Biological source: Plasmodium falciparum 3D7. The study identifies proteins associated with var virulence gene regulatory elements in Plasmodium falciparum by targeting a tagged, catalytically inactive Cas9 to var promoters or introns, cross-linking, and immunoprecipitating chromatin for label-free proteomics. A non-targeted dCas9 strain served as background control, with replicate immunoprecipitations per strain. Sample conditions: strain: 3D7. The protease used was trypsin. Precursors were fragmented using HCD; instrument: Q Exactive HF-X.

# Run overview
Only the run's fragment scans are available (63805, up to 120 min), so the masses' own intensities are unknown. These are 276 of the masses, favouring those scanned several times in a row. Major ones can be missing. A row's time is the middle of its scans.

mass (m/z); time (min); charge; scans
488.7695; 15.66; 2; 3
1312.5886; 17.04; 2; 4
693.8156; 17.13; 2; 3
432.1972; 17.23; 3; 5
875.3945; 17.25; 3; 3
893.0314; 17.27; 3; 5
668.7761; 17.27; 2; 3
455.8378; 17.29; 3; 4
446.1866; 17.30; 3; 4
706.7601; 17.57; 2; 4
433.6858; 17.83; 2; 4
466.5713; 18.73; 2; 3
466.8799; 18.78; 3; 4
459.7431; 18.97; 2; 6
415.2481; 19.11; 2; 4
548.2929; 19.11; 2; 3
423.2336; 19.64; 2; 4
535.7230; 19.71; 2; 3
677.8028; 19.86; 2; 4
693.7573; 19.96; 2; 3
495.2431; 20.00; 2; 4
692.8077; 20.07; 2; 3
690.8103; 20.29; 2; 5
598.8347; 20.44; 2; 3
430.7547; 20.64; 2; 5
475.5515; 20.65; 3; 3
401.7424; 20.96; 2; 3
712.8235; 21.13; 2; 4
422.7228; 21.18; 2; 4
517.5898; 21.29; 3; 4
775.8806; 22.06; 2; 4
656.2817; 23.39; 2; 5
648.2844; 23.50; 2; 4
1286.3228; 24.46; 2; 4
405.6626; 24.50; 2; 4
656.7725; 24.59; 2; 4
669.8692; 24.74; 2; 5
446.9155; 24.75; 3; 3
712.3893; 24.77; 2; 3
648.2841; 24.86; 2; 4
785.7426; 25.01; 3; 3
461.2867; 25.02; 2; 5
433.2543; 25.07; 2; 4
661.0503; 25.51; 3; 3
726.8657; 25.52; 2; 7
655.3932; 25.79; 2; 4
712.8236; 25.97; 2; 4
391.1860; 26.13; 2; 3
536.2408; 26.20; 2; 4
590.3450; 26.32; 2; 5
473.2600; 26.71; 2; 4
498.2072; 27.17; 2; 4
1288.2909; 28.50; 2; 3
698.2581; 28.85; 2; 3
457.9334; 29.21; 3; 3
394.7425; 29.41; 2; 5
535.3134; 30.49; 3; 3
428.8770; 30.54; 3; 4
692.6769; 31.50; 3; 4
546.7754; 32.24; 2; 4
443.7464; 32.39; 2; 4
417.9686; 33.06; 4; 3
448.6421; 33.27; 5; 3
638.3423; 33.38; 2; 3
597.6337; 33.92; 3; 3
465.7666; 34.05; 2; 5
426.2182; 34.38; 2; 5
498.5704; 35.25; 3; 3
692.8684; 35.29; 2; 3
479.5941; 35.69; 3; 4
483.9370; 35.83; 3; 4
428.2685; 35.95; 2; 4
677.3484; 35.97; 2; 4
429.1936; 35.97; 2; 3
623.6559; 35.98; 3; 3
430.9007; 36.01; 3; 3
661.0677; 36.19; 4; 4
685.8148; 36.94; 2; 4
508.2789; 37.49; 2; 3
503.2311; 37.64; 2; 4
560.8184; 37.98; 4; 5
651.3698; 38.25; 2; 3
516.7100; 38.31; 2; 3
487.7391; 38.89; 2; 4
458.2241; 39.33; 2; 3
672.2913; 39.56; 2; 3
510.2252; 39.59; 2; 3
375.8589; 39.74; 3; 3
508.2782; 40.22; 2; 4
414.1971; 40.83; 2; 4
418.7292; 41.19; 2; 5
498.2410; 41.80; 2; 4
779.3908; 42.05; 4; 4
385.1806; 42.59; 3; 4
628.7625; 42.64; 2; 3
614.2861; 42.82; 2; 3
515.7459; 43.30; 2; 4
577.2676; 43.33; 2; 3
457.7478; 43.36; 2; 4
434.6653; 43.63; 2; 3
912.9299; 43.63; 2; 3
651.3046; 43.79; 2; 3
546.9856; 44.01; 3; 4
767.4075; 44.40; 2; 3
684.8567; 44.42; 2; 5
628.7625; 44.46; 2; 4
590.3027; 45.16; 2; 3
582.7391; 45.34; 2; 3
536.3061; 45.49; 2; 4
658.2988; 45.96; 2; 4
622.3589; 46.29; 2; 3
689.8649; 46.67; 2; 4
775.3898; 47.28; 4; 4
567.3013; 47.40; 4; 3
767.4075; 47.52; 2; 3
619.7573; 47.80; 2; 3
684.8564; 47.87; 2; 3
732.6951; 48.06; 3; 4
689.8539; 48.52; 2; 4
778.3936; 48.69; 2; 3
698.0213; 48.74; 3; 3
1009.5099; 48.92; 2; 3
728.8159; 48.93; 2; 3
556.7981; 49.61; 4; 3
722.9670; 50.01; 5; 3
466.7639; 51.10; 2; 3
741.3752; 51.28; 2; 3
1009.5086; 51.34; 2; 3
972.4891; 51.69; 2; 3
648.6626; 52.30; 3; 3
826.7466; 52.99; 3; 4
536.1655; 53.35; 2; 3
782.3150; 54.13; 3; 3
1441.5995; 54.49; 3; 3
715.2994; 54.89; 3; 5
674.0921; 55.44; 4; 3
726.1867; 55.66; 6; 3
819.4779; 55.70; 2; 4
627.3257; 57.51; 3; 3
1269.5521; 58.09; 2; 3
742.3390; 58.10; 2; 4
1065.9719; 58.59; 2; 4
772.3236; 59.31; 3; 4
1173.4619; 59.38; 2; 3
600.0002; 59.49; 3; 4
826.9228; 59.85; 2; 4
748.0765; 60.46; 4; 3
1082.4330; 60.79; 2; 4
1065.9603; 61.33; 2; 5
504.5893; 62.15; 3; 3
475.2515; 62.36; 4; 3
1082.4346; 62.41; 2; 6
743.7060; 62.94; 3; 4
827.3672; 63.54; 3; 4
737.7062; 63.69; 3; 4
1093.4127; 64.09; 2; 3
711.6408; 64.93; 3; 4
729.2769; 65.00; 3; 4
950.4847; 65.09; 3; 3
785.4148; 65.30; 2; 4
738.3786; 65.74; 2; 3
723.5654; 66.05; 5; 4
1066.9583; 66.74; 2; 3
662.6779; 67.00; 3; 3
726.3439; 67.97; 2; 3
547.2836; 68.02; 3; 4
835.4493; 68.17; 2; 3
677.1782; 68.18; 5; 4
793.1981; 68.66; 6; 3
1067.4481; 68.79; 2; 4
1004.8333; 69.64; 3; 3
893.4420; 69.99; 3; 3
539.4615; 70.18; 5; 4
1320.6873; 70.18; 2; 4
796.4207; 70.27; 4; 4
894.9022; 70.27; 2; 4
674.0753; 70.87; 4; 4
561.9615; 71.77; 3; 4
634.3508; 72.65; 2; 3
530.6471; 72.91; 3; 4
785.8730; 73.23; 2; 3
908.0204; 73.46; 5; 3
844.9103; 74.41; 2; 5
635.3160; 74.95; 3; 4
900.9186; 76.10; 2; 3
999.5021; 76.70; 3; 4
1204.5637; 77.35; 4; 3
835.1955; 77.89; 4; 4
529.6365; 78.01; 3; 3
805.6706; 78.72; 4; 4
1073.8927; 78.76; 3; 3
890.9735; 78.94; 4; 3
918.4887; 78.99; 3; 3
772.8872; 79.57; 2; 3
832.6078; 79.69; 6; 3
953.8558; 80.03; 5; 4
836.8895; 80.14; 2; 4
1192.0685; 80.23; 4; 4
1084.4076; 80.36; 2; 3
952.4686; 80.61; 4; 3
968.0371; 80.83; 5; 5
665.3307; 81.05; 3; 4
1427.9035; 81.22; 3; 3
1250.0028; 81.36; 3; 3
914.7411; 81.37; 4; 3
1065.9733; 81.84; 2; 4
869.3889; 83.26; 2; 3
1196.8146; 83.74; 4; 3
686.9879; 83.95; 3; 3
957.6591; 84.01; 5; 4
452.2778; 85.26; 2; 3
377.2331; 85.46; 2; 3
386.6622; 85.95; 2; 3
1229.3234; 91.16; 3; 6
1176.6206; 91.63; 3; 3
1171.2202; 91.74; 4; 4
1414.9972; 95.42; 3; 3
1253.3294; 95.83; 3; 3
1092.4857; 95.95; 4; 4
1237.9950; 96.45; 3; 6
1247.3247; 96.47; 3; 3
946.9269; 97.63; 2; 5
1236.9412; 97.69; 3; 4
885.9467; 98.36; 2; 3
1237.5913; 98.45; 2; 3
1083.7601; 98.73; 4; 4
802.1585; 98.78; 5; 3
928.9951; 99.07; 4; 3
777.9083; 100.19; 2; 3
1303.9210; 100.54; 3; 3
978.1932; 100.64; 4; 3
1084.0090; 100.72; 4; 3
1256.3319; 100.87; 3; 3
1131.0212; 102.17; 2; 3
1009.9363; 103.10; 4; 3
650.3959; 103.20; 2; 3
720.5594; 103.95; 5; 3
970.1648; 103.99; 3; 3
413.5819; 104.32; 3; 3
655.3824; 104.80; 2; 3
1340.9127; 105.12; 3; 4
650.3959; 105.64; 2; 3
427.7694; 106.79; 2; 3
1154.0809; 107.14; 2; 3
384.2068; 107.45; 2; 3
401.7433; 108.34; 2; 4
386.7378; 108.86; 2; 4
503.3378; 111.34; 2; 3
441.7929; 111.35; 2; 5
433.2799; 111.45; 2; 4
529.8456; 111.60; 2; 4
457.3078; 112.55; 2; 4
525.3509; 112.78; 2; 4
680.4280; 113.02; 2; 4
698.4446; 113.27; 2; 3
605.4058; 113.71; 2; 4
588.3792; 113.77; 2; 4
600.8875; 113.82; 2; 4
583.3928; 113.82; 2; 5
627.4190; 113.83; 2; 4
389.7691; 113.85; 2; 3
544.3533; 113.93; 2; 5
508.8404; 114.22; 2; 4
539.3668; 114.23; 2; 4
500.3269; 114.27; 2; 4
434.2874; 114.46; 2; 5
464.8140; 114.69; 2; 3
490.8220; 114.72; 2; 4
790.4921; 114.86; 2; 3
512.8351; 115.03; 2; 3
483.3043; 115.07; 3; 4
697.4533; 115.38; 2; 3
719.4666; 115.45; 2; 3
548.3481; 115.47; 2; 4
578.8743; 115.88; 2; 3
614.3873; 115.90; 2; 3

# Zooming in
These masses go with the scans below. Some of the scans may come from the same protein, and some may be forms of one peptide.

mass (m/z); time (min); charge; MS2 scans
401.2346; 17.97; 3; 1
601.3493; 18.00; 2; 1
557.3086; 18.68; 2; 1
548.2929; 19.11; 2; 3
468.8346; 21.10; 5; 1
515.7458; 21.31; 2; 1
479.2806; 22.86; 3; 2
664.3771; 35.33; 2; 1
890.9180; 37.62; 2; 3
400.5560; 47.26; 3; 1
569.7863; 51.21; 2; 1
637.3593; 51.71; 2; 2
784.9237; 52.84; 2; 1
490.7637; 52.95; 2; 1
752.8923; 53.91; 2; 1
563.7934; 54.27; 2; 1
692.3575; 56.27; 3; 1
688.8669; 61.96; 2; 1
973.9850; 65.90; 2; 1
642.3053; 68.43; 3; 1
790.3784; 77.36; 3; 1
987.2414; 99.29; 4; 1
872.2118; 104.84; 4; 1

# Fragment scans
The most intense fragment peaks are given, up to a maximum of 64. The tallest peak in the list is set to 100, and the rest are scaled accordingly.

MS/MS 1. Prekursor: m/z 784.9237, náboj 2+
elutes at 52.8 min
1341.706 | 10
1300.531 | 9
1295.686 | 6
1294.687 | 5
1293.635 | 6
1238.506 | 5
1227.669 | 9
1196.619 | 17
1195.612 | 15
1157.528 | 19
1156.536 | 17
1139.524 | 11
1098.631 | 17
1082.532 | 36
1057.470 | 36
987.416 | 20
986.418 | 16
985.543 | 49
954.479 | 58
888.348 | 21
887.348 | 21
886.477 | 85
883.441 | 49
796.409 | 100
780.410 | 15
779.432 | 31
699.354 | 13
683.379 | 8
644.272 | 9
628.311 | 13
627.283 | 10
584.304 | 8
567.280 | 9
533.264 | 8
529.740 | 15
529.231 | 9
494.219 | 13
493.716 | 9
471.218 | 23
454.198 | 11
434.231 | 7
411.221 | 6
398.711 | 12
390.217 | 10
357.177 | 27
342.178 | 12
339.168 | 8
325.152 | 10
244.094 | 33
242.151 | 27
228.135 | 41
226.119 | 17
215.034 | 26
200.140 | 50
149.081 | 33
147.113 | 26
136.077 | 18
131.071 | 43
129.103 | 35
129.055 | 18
Putative peptide: NLNELVGNNQNVIK
Conf.: good, 90%
Other possibilities: none
Source protein: Replication factor C subunit 1 (PF3D7_0219600, O96271)
Explained peaks: 886.477: y8 | 200.140: a2 | 985.543: y9 | 228.135: b2 | 129.103: y1-H2O | 357.177: int. LNE | 147.113: y1 | 471.218: b4 | 1098.631: y10 | 342.178: b3 | 454.198: b4-NH3 | 1341.706: y12 | 325.152: b3-NH3 | 567.280: b5-NH3 | 1227.669: y11 | 683.379: b6 | 584.304: b5 | 339.168: int. LNE-H2O

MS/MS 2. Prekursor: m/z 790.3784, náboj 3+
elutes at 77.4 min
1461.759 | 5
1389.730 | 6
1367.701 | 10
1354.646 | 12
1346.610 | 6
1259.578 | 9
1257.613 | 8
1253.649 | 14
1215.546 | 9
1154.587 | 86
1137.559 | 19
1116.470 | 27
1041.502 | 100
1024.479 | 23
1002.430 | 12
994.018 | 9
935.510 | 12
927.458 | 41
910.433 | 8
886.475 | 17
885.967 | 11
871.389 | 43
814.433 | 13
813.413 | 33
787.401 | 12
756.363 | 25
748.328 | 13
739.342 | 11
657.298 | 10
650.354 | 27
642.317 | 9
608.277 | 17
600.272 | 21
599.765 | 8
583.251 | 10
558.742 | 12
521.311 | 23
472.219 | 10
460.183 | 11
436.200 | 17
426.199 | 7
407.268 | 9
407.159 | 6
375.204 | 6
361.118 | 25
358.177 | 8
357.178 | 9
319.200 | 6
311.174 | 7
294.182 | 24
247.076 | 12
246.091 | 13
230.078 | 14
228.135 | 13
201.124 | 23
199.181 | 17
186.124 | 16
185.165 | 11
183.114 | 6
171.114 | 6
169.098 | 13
Putative peptide: NDKNQGVDMNVLNNYENLFK
Conf.: firm, 99%
Other possibilities: none
Source protein: Merozoite surface protein 9 (MSP9, Q8I5D2)
Explained peaks: 1041.502: y8 | 1154.587: y9 | 871.389: b8 | 927.458: y7 | 813.413: y6 | 650.354: y5 | 1116.470: b10 | 361.118: int. DMN | 756.363: b7 | 294.182: y2 | 521.311: y4 | 1024.479: y8-NH3 | 600.272: b5 | 1137.559: y9-NH3 | 608.277: b11^2 | 436.200: b8^2 | 1253.649: y10 | 230.078: b2 | 228.135: int. LN | 246.091: int. MN | 1002.430: b9 | 247.076: int. DM | 558.742: b10^2 | 739.342: b7-NH3 | 460.183: int. VDMN | 657.298: b6 | 472.219: b4 | 1367.701: y11 | 583.251: b5-NH3 | 407.268: y3 | 357.178: int. ENL | 1215.546: b11 | 910.433: y7-NH3 | 358.177: b3 | 599.765: b11-NH3^2 | 375.204: int. NLF | 407.159: int. NYE

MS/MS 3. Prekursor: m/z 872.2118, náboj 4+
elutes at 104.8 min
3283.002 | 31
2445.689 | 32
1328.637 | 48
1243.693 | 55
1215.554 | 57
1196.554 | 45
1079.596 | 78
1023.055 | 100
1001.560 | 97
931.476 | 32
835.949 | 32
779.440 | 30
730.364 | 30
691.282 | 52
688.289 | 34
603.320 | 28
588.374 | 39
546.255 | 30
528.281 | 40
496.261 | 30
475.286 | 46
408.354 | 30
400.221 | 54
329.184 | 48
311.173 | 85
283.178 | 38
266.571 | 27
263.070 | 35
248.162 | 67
Putative peptide: NTLAQSGGLGSNDLINFLNQGKEIGENLLNITK
Conf.: good, 90%
Other possibilities: none
Source protein: Merozoite surface protein 9 (MSP9, Q8I5D2)
Explained peaks: 1023.055: y18^2 | 1001.560: y9 | 311.173: b3-H2O | 1079.596: y19^2 | 248.162: y2 | 1215.554: b13 | 1243.693: y11 | 400.221: b4 | 329.184: b3 | 1328.637: b14 | 475.286: y4 | 528.281: b5 | 588.374: y5 | 835.949: y15^2

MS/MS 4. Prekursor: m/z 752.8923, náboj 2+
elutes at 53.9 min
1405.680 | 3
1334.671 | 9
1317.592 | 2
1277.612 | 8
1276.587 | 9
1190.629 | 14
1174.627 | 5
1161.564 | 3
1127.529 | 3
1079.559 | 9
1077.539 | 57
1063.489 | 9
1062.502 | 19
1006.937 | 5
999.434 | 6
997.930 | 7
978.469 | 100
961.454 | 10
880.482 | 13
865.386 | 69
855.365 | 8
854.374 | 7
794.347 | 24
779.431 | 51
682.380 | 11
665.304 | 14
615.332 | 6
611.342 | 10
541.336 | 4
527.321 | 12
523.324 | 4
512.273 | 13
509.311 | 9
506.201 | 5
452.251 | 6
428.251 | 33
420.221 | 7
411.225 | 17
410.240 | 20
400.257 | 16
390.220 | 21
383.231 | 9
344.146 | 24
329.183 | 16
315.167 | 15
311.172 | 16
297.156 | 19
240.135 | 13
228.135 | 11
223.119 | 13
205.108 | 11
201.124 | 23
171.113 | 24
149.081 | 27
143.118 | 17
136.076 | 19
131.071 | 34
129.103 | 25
Putative peptide: VAGSLVIAENMSGTR
Conf.: firm, 99%
Other possibilities: none
Source protein: V-type proton ATPase catalytic subunit A (vapA, Q76NM6)
Explained peaks: 978.469: y9 | 865.386: y8 | 1077.539: y10 | 428.251: b5 | 171.113: b2 | 794.347: y7 | 201.124: int. SL | 410.240: b5-H2O | 297.156: b4-H2O | 143.118: a2 | 329.183: int. AGSL | 400.257: a5 | 315.167: b4 | 665.304: y6 | 1190.629: y11 | 527.321: b6 | 228.135: b3 | 1334.671: y13 | 509.311: b6-H2O | 420.221: y4

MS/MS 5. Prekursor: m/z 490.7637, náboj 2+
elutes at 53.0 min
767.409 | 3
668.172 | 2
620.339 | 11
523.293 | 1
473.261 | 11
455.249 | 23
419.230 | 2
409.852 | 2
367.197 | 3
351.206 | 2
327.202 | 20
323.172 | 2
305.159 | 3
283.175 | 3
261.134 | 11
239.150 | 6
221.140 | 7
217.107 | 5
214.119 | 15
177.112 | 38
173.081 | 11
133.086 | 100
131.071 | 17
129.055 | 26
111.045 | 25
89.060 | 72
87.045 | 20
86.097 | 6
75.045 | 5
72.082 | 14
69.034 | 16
Putative peptide: VNFPTAFGK
Conf.: good, 90%
Other possibilities: none
Source protein: Replication factor C subunit 1 (PF3D7_0219600, O96271)
Explained peaks: 214.119: b2 | 72.082: imm(V) | 620.339: y6 | 767.409: y7 | 351.206: y3 | 523.293: y5

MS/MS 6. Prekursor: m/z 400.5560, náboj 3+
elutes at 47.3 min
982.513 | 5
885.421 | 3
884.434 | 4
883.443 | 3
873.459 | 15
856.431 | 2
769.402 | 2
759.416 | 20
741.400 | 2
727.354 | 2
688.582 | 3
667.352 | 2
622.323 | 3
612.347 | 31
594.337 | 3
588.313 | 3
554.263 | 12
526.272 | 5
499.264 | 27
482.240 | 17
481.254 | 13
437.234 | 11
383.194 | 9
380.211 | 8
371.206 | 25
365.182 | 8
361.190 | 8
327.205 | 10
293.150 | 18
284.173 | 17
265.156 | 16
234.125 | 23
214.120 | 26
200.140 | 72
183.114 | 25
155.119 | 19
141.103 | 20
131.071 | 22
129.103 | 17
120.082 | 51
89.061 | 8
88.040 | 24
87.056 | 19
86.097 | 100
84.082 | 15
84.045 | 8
Putative peptide: NLVNFLQSHK
Conf.: firm, 98%
Other possibilities: none
Source protein: Merozoite surface protein 9 (MSP9, Q8I5D2)
Explained peaks: 86.097: imm(L/I) | 200.140: a2 | 120.082: imm(F) | 612.347: y5 | 499.264: y4 | 214.120: int. VN | 371.206: y3 | 759.416: y6 | 87.056: a1 | 284.173: y2 | 482.240: y4-NH3 | 129.103: y1-H2O | 84.082: imm(K-NH3) | 873.459: y7 | 481.254: y4-H2O | 437.234: y7^2 | 327.205: b3 | 380.211: y6^2 | 361.190: int. VNF | 84.045: imm(Q-NH3) | 594.337: y5-H2O | 588.313: b5 | 741.400: y6-H2O | 856.431: y7-NH3

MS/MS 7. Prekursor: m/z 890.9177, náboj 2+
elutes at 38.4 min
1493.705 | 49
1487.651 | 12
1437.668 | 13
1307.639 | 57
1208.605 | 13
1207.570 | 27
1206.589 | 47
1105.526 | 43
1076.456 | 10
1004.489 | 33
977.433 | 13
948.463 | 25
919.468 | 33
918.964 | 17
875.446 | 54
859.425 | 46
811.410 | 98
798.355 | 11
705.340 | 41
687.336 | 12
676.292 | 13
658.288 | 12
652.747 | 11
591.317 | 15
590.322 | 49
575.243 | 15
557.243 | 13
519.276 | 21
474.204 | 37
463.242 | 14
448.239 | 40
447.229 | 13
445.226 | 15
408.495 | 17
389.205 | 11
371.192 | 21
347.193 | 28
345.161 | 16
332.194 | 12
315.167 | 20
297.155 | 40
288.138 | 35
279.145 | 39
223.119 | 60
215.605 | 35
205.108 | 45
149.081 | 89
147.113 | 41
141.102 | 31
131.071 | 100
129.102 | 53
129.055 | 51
Putative peptide: unknown

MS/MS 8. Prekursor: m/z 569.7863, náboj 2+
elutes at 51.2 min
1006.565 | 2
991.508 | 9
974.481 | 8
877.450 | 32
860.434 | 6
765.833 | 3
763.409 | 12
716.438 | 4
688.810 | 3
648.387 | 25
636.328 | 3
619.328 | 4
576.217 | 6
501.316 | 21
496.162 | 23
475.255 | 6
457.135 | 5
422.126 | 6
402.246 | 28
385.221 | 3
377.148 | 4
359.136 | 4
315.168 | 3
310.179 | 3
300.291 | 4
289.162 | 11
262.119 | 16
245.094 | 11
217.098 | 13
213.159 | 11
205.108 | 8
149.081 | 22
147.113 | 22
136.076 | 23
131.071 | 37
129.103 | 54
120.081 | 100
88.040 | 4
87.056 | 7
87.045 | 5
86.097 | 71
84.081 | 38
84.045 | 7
Putative peptide: FNNDFVLNR
Conf.: firm, 99%
Other possibilities: none
Source protein: Eukaryotic translation initiation factor 2A (PF3D7_1438000, Q8IL87)
Explained peaks: 120.081: imm(F) | 86.097: imm(L/I) | 877.450: y7 | 402.246: y3 | 648.387: y5 | 501.316: y4 | 262.119: b2 | 763.409: y6 | 245.094: b2-NH3 | 289.162: y2 | 213.159: int. VL | 991.508: y8 | 974.481: y8-NH3 | 87.056: imm(N) | 860.434: y7-NH3 | 475.255: int. DFVL | 377.148: int. NDF | 359.136: b3-NH3 | 88.040: imm(D) | 385.221: y3-NH3

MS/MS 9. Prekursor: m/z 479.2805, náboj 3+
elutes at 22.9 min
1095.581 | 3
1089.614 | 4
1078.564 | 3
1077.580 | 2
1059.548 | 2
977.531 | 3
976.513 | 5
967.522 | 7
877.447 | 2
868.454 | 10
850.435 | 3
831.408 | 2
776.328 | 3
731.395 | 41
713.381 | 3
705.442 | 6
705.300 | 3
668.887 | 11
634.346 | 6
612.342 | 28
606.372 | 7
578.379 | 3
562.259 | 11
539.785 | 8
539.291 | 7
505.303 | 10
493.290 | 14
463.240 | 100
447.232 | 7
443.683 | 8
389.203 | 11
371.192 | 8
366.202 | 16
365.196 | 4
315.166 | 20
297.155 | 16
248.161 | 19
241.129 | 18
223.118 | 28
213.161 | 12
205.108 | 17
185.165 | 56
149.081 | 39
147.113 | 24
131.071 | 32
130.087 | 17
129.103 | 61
Putative peptide: VLKQVHPETGVTK
Conf.: firm, 99%
Other possibilities: none
Source protein: Histone H2B (PF3D7_0714000, Q8IBV7)
Explained peaks: 129.103: y1-H2O | 185.165: a2 | 731.395: y7 | 612.342: y11^2 | 147.113: y1 | 248.161: y2 | 130.087: y1-NH3 | 366.202: y7^2 | 493.290: int. KQVH | 213.161: b2 | 668.887: y12^2 | 868.454: y8 | 505.303: y5 | 539.785: y10-NH3^2 | 967.522: y9 | 539.291: y10-H2O^2 | 705.442: b6 | 634.346: y6 | 365.196: int. QVH | 1089.614: b10 | 1095.581: y10 | 1078.564: y10-NH3 | 713.381: y7-H2O | 1077.580: y10-H2O

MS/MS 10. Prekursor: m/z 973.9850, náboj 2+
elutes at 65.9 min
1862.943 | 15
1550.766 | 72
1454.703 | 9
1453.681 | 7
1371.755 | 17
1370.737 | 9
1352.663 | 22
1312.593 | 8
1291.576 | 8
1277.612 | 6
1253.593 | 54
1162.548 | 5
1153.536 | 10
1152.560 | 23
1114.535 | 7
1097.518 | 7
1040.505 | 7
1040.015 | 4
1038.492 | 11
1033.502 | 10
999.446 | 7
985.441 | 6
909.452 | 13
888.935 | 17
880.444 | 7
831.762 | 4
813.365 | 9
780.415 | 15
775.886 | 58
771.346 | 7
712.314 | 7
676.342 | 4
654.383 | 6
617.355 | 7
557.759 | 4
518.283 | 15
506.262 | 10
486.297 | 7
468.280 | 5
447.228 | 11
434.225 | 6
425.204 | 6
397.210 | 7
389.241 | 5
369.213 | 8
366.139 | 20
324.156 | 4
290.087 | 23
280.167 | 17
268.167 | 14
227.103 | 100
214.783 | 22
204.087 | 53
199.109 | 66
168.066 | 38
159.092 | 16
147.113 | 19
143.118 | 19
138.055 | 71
Putative peptide: GLPEPTVTNEEYVEELK
Conf.: firm, 99%
Other possibilities: none
Source protein: Merozoite surface protein 9 (MSP9, Q8I5D2)
Explained peaks: 1550.766: y13 | 775.886: y13^2 | 1253.593: y10 | 1152.560: y9 | 1352.663: y11 | 143.118: a2 | 147.113: y1 | 888.935: y15^2 | 780.415: y6 | 518.283: y4 | 268.167: b3 | 369.213: a4 | 617.355: y5 | 397.210: b4 | 425.204: int. PEPT | 389.241: y3 | 324.156: int. PEP

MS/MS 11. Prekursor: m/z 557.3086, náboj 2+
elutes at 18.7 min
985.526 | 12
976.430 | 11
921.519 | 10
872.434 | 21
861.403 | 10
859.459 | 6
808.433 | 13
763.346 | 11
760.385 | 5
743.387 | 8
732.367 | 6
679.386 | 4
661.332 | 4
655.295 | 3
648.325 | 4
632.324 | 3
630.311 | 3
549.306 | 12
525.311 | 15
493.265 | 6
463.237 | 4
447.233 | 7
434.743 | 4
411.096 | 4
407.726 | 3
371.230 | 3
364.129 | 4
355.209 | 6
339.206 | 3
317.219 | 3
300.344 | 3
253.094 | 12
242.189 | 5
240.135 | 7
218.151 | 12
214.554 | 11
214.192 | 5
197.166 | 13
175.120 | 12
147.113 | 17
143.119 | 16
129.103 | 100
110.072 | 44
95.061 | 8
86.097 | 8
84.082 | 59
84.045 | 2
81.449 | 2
Putative peptide: KIELM(+15.99)QHAK
Conf.: firm, 99%
Other possibilities: none
Source protein: Large ribosomal subunit protein eL43 (RPL37A, O96184)
Explained peaks: 129.103: y1-H2O | 84.082: imm(K-NH3) | 110.072: imm(H) | 872.434: y7 | 147.113: y1 | 525.311: parent-CH4SO^2 | 808.433: y7-CH4SO | 985.526: y8 | 218.151: y2 | 921.519: y8-CH4SO | 743.387: y6 | 86.097: imm(L/I) | 355.209: y3 | 493.265: y8^2 | 242.189: b2 | 214.192: a2 | 371.230: b3 | 630.311: y5 | 84.045: imm(E-H2O)

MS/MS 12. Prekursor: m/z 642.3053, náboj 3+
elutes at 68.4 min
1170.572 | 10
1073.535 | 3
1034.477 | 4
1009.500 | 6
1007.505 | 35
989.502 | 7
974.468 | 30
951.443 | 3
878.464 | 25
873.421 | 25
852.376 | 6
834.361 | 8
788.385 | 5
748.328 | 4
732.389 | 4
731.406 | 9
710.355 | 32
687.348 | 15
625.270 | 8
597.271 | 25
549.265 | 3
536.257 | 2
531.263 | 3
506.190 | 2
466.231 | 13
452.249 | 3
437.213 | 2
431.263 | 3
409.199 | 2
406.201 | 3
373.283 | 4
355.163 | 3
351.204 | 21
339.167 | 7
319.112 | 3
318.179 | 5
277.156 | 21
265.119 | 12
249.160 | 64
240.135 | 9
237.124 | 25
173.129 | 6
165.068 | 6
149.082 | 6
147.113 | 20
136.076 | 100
Putative peptide: EKQYTDSVTYLMDGFK
Conf.: firm, 99%
Other possibilities: none
Source protein: Merozoite surface protein 9 (MSP9, Q8I5D2)
Explained peaks: 136.076: imm(Y) | 710.355: y6 | 974.468: y8 | 597.271: y5 | 873.421: y7 | 237.124: int. YT-CO | 351.204: y3 | 277.156: y2-NH3 | 147.113: y1 | 466.231: y4 | 265.119: int. YT | 240.135: b2-H2O | 834.361: b7-H2O | 852.376: b7 | 1034.477: b9-H2O | 549.265: b4 | 531.263: b4-H2O | 951.443: b8 | 1073.535: y9 | 437.213: y7^2
Probable co-eluting peptide: LYEFENDLLK/2 at m/z 642.33, with 373.283: y3 | 406.201: b3 | 878.464: y7 | 1007.505: y8 | 1170.572: y9

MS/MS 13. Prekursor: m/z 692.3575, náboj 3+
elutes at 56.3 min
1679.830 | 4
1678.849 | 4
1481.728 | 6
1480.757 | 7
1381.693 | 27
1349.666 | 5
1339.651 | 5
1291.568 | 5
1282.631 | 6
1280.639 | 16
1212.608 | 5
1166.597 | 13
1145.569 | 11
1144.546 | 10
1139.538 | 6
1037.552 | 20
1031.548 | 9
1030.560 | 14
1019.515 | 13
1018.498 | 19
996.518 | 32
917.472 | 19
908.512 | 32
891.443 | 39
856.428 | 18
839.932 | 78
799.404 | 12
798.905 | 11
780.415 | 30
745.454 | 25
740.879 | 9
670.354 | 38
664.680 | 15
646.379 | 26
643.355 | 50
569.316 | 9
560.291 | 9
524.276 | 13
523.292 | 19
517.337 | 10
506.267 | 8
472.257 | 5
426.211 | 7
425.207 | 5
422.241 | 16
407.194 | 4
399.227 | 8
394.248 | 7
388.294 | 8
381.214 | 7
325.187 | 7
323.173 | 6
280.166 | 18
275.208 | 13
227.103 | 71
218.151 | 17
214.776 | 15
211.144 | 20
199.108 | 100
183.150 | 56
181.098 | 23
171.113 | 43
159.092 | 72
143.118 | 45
Compared with scan 10, the neutral mass is about 128.10 Da heavier. Moved by the same mass: that scan's y1 to 275.208 (y2 here), y3 to 517.337 (y4 here), y4 to 646.379 (y5 here), y5 to 745.454 (y6 here), y6 to 908.512 (y7 here).
Putative peptide: GLPEPTVTNEEYVEELKK
Conf.: firm, 99%
Other possibilities: none
Source protein: Merozoite surface protein 9 (MSP9, Q8I5D2)
Explained peaks: 839.932: y14^2 | 143.118: a2 | 171.113: b2 | 908.512: y7 | 1381.693: y11 | 646.379: y5 | 745.454: y6 | 1037.552: y8 | 1280.639: y10 | 524.276: int. PEPTV | 275.208: y2 | 1166.597: y9 | 517.337: y4 | 740.879: y12^2 | 388.294: y3 | 399.227: int. PTVT | 1480.757: y12 | 425.207: int. PEPT | 1678.849: y14

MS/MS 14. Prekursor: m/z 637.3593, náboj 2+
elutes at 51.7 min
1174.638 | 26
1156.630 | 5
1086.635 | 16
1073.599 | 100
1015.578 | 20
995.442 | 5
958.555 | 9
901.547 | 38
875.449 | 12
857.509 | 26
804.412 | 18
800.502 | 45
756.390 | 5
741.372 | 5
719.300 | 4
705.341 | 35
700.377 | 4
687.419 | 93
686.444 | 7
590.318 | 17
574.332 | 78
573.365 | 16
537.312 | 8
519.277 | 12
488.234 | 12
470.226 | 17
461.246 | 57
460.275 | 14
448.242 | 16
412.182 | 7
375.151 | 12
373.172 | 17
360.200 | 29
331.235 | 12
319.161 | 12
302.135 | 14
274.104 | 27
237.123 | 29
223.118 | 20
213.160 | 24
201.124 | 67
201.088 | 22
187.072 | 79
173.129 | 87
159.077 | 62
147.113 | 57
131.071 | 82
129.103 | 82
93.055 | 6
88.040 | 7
Putative peptide: VTGDTLLLTGQR
Conf.: firm, 99%
Other possibilities: none
Source protein: V-type proton ATPase catalytic subunit A (vapA, Q76NM6)
Explained peaks: 1073.599: y10 | 687.419: y6 | 173.129: a2 | 574.332: y5 | 201.124: b2 | 159.077: int. TG | 461.246: y4 | 800.502: y7 | 901.547: y8 | 360.200: y3 | 274.104: int. TGD | 1174.638: y11 | 373.172: b4 | 375.151: int. TGDT | 88.040: imm(D) | 1156.630: y11-H2O | 700.377: b7

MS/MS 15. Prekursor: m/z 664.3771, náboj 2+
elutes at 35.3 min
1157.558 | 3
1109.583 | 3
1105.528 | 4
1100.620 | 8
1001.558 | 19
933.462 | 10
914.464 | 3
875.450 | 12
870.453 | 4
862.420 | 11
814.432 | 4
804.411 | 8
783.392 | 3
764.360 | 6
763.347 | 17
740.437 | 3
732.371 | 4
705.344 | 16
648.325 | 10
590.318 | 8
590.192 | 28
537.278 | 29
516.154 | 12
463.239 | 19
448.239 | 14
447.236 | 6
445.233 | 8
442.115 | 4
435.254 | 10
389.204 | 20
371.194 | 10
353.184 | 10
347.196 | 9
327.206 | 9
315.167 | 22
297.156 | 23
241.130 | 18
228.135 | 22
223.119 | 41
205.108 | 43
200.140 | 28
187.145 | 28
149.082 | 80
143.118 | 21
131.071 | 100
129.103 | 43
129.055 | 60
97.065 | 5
Compared with scan 6, the neutral mass is about 128.09 Da heavier. Shared peaks include that scan's b3. Shifted by that mass: scan 6's y5 to 740.437 (y6 here), y7 to 1001.558 (y8 here).
Putative peptide: NLVNFLQSHKK
Conf.: good, 90%
Other possibilities: none
Source protein: Merozoite surface protein 9 (MSP9, Q8I5D2)
Explained peaks: 129.103: y1-H2O | 200.140: a2 | 228.135: b2 | 1001.558: y8 | 435.254: y7-H2O^2 | 327.206: b3 | 1100.620: y9 | 740.437: y6

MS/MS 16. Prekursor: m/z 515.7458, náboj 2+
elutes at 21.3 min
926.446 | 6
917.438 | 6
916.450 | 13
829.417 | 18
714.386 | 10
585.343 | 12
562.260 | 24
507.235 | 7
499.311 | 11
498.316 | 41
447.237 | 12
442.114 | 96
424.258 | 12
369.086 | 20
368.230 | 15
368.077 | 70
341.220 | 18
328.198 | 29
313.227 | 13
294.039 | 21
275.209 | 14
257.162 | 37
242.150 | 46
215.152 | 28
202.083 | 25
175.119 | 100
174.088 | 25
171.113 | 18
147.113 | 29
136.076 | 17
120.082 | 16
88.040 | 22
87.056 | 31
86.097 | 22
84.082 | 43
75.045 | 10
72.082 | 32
Putative peptide: NSDEYFKK
Conf.: firm, 99%
Other possibilities: none
Source protein: V-type proton ATPase catalytic subunit A (vapA, Q76NM6)
Explained peaks: 84.082: imm(K-NH3) | 87.056: a1 | 147.113: y1 | 202.083: b2 | 174.088: a2 | 88.040: imm(D) | 829.417: y6 | 136.076: imm(Y) | 120.082: imm(F) | 275.209: y2 | 916.450: y7 | 585.343: y4 | 714.386: y5 | 507.235: parent-NH3^2

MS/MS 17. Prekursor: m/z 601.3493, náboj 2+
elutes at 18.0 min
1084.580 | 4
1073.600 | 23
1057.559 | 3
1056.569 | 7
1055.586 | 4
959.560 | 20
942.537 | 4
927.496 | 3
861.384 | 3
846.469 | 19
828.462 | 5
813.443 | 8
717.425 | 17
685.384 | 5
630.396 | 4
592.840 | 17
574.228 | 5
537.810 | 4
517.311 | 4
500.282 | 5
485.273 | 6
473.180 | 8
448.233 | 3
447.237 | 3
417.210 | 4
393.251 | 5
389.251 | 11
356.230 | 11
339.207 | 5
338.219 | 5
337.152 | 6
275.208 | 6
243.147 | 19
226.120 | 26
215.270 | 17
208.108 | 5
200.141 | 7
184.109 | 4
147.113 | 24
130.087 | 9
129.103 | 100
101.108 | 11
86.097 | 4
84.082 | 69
Putative peptide: KNIESIQNKK
Conf.: firm, 99%
Other possibilities: none
Source protein: Merozoite surface protein 9 (MSP9, Q8I5D2)
Explained peaks: 129.103: y1-H2O | 84.082: imm(K-NH3) | 226.120: b2-NH3 | 147.113: y1 | 1073.600: y9 | 959.560: y8 | 846.469: y7 | 243.147: b2 | 592.840: parent-NH3^2 | 717.425: y6 | 389.251: y3 | 101.108: a1 | 356.230: b3 | 130.087: y1-NH3 | 813.443: b7 | 1056.569: y9-NH3 | 275.208: y2 | 485.273: b4 | 685.384: b6 | 500.282: y4-NH3 | 339.207: b3-NH3 | 338.219: b3-H2O | 828.462: y7-H2O | 517.311: y4 | 86.097: imm(L/I) | 942.537: y8-NH3 | 1055.586: b9 | 630.396: y5 | 927.496: b8

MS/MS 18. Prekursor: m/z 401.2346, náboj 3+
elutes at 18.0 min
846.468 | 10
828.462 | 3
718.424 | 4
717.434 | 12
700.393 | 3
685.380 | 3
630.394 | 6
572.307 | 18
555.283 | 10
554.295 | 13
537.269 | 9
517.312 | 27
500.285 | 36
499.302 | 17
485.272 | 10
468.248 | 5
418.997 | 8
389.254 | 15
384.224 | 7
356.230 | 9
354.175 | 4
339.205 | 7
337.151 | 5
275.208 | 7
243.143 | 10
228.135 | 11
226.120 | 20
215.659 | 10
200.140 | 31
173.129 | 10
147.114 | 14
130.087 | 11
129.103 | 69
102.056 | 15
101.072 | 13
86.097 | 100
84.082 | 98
Same neutral mass as scan 17, in a different charge state and at about the same time. Shared peaks include that scan's b6, y1, y2, y3, y4, y5, y6 and y7.
Putative peptide: KNIESIQNKK
Conf.: firm, 99%
Other possibilities: none
Source protein: Merozoite surface protein 9 (MSP9, Q8I5D2)
Explained peaks: 86.097: imm(L/I) | 84.082: imm(K-NH3) | 129.103: y1-H2O | 500.285: y4-NH3 | 200.140: int. NI-CO | 517.312: y4 | 226.120: b2-NH3 | 572.307: b5 | 499.302: y4-H2O | 102.056: imm(E) | 389.254: y3 | 147.114: y1 | 554.295: b5-H2O | 101.072: imm(Q) | 717.434: y6 | 130.087: y1-NH3 | 228.135: int. NI | 846.468: y7 | 485.272: b4 | 555.283: b5-NH3 | 243.143: b2 | 356.230: b3 | 275.208: y2 | 339.205: b3-NH3 | 630.394: y5 | 468.248: b4-NH3 | 685.380: b6 | 700.393: y6-NH3 | 828.462: y7-H2O

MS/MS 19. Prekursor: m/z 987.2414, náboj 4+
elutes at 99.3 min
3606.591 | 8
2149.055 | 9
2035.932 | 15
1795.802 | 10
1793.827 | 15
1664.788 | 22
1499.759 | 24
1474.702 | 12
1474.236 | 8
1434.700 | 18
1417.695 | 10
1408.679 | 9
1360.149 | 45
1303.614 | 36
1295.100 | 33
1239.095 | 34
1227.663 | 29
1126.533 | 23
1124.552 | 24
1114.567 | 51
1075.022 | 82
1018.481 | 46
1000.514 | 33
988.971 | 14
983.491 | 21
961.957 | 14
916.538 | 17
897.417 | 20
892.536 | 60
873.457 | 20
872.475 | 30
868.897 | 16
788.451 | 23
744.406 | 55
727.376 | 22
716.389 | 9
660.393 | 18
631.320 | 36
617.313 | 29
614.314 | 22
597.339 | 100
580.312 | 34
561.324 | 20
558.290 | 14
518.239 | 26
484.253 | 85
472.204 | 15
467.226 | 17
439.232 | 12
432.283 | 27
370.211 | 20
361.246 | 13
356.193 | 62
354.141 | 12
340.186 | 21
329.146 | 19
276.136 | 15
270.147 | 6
Putative peptide: NIQQIFQQNILENDVLNQETEEEMEKQVEAITK
Conf.: firm, 99%
Other possibilities: none
Source protein: Merozoite surface protein 9 (MSP9, Q8I5D2)
Explained peaks: 597.339: b5 | 484.253: b4 | 1075.022: y18^2 | 356.193: b3 | 744.406: b6 | 1114.567: b9 | 1018.481: y17^2 | 1360.149: y23^2 | 1303.614: y22^2 | 1239.095: y21^2 | 580.312: b5-NH3 | 1295.100: y22-NH3^2 | 1000.514: b8 | 872.475: b7 | 1227.663: b10 | 432.283: y4 | 518.239: int. FQQN | 1124.552: y19^2 | 788.451: y7 | 727.376: b6-NH3 | 1664.788: y14 | 983.491: b8-NH3 | 370.211: int. IQQ | 897.417: y15^2 | 561.324: y5 | 329.146: int. NDV | 660.393: y6 | 1434.700: y12 | 467.226: b4-NH3 | 916.538: y8 | 276.136: int. FQ | 472.204: int. LEND | 2035.932: y17 | 1793.827: y15 | 361.246: y3 | 1417.695: y12-NH3 | 2149.055: y18

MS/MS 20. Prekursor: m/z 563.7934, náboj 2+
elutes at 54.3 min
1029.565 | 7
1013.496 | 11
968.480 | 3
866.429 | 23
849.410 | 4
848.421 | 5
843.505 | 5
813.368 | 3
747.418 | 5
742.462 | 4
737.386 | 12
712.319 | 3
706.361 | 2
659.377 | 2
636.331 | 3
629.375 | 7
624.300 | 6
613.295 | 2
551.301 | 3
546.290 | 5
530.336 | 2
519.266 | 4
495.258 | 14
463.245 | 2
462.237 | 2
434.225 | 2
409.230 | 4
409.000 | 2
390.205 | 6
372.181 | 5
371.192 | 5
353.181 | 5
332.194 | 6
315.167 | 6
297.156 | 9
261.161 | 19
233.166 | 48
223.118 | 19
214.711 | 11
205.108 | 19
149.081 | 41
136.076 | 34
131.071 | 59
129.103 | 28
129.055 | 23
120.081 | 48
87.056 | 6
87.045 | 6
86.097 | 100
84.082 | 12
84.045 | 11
Putative peptide: IFELEYQGK
Conf.: firm, 99%
Other possibilities: none
Source protein: V-type proton ATPase catalytic subunit A (vapA, Q76NM6)
Explained peaks: 86.097: imm(L/I) | 233.166: a2 | 120.081: imm(F) | 136.076: imm(Y) | 129.103: y1-H2O | 866.429: y7 | 261.161: b2 | 495.258: y4 | 737.386: y6 | 84.082: imm(K-NH3) | 1013.496: y8 | 84.045: imm(E-H2O) | 315.167: y3-NH3 | 332.194: y3 | 624.300: y5 | 390.205: b3 | 372.181: int. ELE | 848.421: y7-H2O | 849.410: y7-NH3

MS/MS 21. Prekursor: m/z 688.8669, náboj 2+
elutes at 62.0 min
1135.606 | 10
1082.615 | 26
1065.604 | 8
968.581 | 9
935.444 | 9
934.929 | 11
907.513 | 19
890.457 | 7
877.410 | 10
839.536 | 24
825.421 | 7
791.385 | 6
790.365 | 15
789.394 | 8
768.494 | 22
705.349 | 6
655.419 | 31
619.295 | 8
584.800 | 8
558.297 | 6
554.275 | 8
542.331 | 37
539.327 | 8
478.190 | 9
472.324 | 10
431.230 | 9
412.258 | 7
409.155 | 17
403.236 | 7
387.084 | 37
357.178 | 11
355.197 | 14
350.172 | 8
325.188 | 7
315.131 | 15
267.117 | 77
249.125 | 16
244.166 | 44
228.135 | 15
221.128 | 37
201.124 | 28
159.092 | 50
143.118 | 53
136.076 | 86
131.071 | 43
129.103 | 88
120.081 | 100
Putative peptide: MYNEALLGLQPK
Conf.: firm, 99%
Other possibilities: none
Source protein: Uncharacterized protein (PF3D7_1237900, Q8I544)
Explained peaks: 129.103: y1-H2O | 136.076: imm(Y) | 267.117: a2 | 244.166: y2 | 542.331: y5 | 655.419: y6 | 1082.615: y10 | 839.536: y8 | 768.494: y7 | 409.155: b3 | 315.131: int. NEA | 355.197: y3-NH3 | 968.581: y9 | 1065.604: y10-NH3 | 412.258: int. LGLQ

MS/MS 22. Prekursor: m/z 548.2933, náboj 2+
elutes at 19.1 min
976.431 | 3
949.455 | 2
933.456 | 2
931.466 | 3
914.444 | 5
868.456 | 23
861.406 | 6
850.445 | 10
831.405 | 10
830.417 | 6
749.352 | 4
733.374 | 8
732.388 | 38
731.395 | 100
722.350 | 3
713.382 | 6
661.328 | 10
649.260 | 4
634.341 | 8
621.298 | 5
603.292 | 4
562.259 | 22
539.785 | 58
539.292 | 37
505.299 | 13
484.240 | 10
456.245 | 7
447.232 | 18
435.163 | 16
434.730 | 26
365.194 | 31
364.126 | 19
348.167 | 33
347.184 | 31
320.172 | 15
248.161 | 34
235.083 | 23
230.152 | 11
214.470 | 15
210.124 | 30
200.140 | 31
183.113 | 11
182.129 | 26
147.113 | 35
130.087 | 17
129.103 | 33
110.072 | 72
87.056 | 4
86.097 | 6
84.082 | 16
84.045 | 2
Against scan 9, this peptide measures about 340.25 Da lighter. Shared peaks include that scan's y1, y2, y5, y6, y7 and y8. Moved by the same mass: scan 9's b6 to 365.194 (b3 here).
Putative peptide: QVHPETGVTK
Conf.: firm, 99%
Other possibilities: none
Source protein: Histone H2B (PF3D7_0714000, Q8IBV7)
Explained peaks: 731.395: y7 | 110.072: imm(H) | 539.785: parent-NH3^2 | 539.292: parent-H2O^2 | 147.113: y1 | 248.161: y2 | 129.103: y1-H2O | 348.167: b3-NH3 | 200.140: a2 | 365.194: b3 | 347.184: b3-H2O | 210.124: b2-H2O | 434.730: y8^2 | 868.456: y8 | 130.087: y1-NH3 | 84.082: imm(K-NH3) | 505.299: y5 | 230.152: y2-H2O | 850.445: y8-H2O | 484.240: int. PETGV | 831.405: b8-NH3 | 634.341: y6 | 830.417: b8-H2O | 713.382: y7-H2O | 931.466: b9-H2O | 84.045: imm(E-H2O)

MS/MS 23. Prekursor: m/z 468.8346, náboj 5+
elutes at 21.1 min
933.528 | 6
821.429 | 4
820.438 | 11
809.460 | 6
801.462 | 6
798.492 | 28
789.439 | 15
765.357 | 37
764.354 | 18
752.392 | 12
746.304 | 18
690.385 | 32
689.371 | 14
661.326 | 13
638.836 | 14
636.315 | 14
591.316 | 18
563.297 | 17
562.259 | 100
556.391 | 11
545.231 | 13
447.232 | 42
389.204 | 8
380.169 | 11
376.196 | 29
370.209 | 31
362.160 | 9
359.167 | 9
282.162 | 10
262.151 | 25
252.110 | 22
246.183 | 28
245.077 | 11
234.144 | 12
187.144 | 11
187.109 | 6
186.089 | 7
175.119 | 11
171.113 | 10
Putative peptide: unknown

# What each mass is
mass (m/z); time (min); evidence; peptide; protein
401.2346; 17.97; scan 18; KNIESIQNKK; MSP9
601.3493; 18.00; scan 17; KNIESIQNKK; MSP9
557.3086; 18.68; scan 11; KIELM(+15.99)QHAK; RPL37A
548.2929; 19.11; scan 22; QVHPETGVTK; Histone H2B (Q8IBV7)
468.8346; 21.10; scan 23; unknown; -
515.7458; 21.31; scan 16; NSDEYFKK; vapA
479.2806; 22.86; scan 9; VLKQVHPETGVTK; Histone H2B (Q8IBV7)
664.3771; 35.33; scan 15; NLVNFLQSHKK; MSP9
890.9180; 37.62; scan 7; unknown; -
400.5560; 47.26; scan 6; NLVNFLQSHK; MSP9
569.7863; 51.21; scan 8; FNNDFVLNR; Eukaryotic translation initiation factor 2A (Q8IL87)
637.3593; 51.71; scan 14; VTGDTLLLTGQR; vapA
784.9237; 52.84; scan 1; NLNELVGNNQNVIK; Replication factor C subunit 1 (O96271)
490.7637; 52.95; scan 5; VNFPTAFGK; Replication factor C subunit 1 (O96271)
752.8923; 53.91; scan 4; VAGSLVIAENMSGTR; vapA
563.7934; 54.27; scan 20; IFELEYQGK; vapA
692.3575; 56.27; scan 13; GLPEPTVTNEEYVEELKK; MSP9
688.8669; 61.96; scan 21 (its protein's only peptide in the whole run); MYNEALLGLQPK; Uncharacterized protein (Q8I544) (rests on one peptide)
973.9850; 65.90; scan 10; GLPEPTVTNEEYVEELK; MSP9
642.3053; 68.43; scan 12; EKQYTDSVTYLMDGFK; MSP9
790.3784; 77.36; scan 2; NDKNQGVDMNVLNNYENLFK; MSP9
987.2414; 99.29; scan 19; NIQQIFQQNILENDVLNQETEEEMEKQVEAITK; MSP9
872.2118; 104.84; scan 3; NTLAQSGGLGSNDLINFLNQGKEIGENLLNITK; MSP9

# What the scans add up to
- Scans 1 and 5: 2 peptides of Replication factor C subunit 1 (PF3D7_0219600, O96271). These scans cover residues 361-374 and 719-727 of its 904 residues.
- Scans 2, 3, 6, 10, 12, 13, 15, 17, 18 and 19: 9 peptides of Merozoite surface protein 9 (MSP9, Q8I5D2). These scans cover residues 26-45, 82-97, 116-126, 133-142, 312-344, 410-427 and 628-660 of its 743 residues.
- Scans 4, 14, 16 and 20: 4 peptides of V-type proton ATPase catalytic subunit A (vapA, Q76NM6). These scans cover residues 17-31, 185-193, 215-226 and 585-592 of its 611 residues.
- Scans 9 and 22: 2 peptides of Histone H2B (PF3D7_0714000, Q8IBV7). These scans cover residues 41-53 of its 123 residues.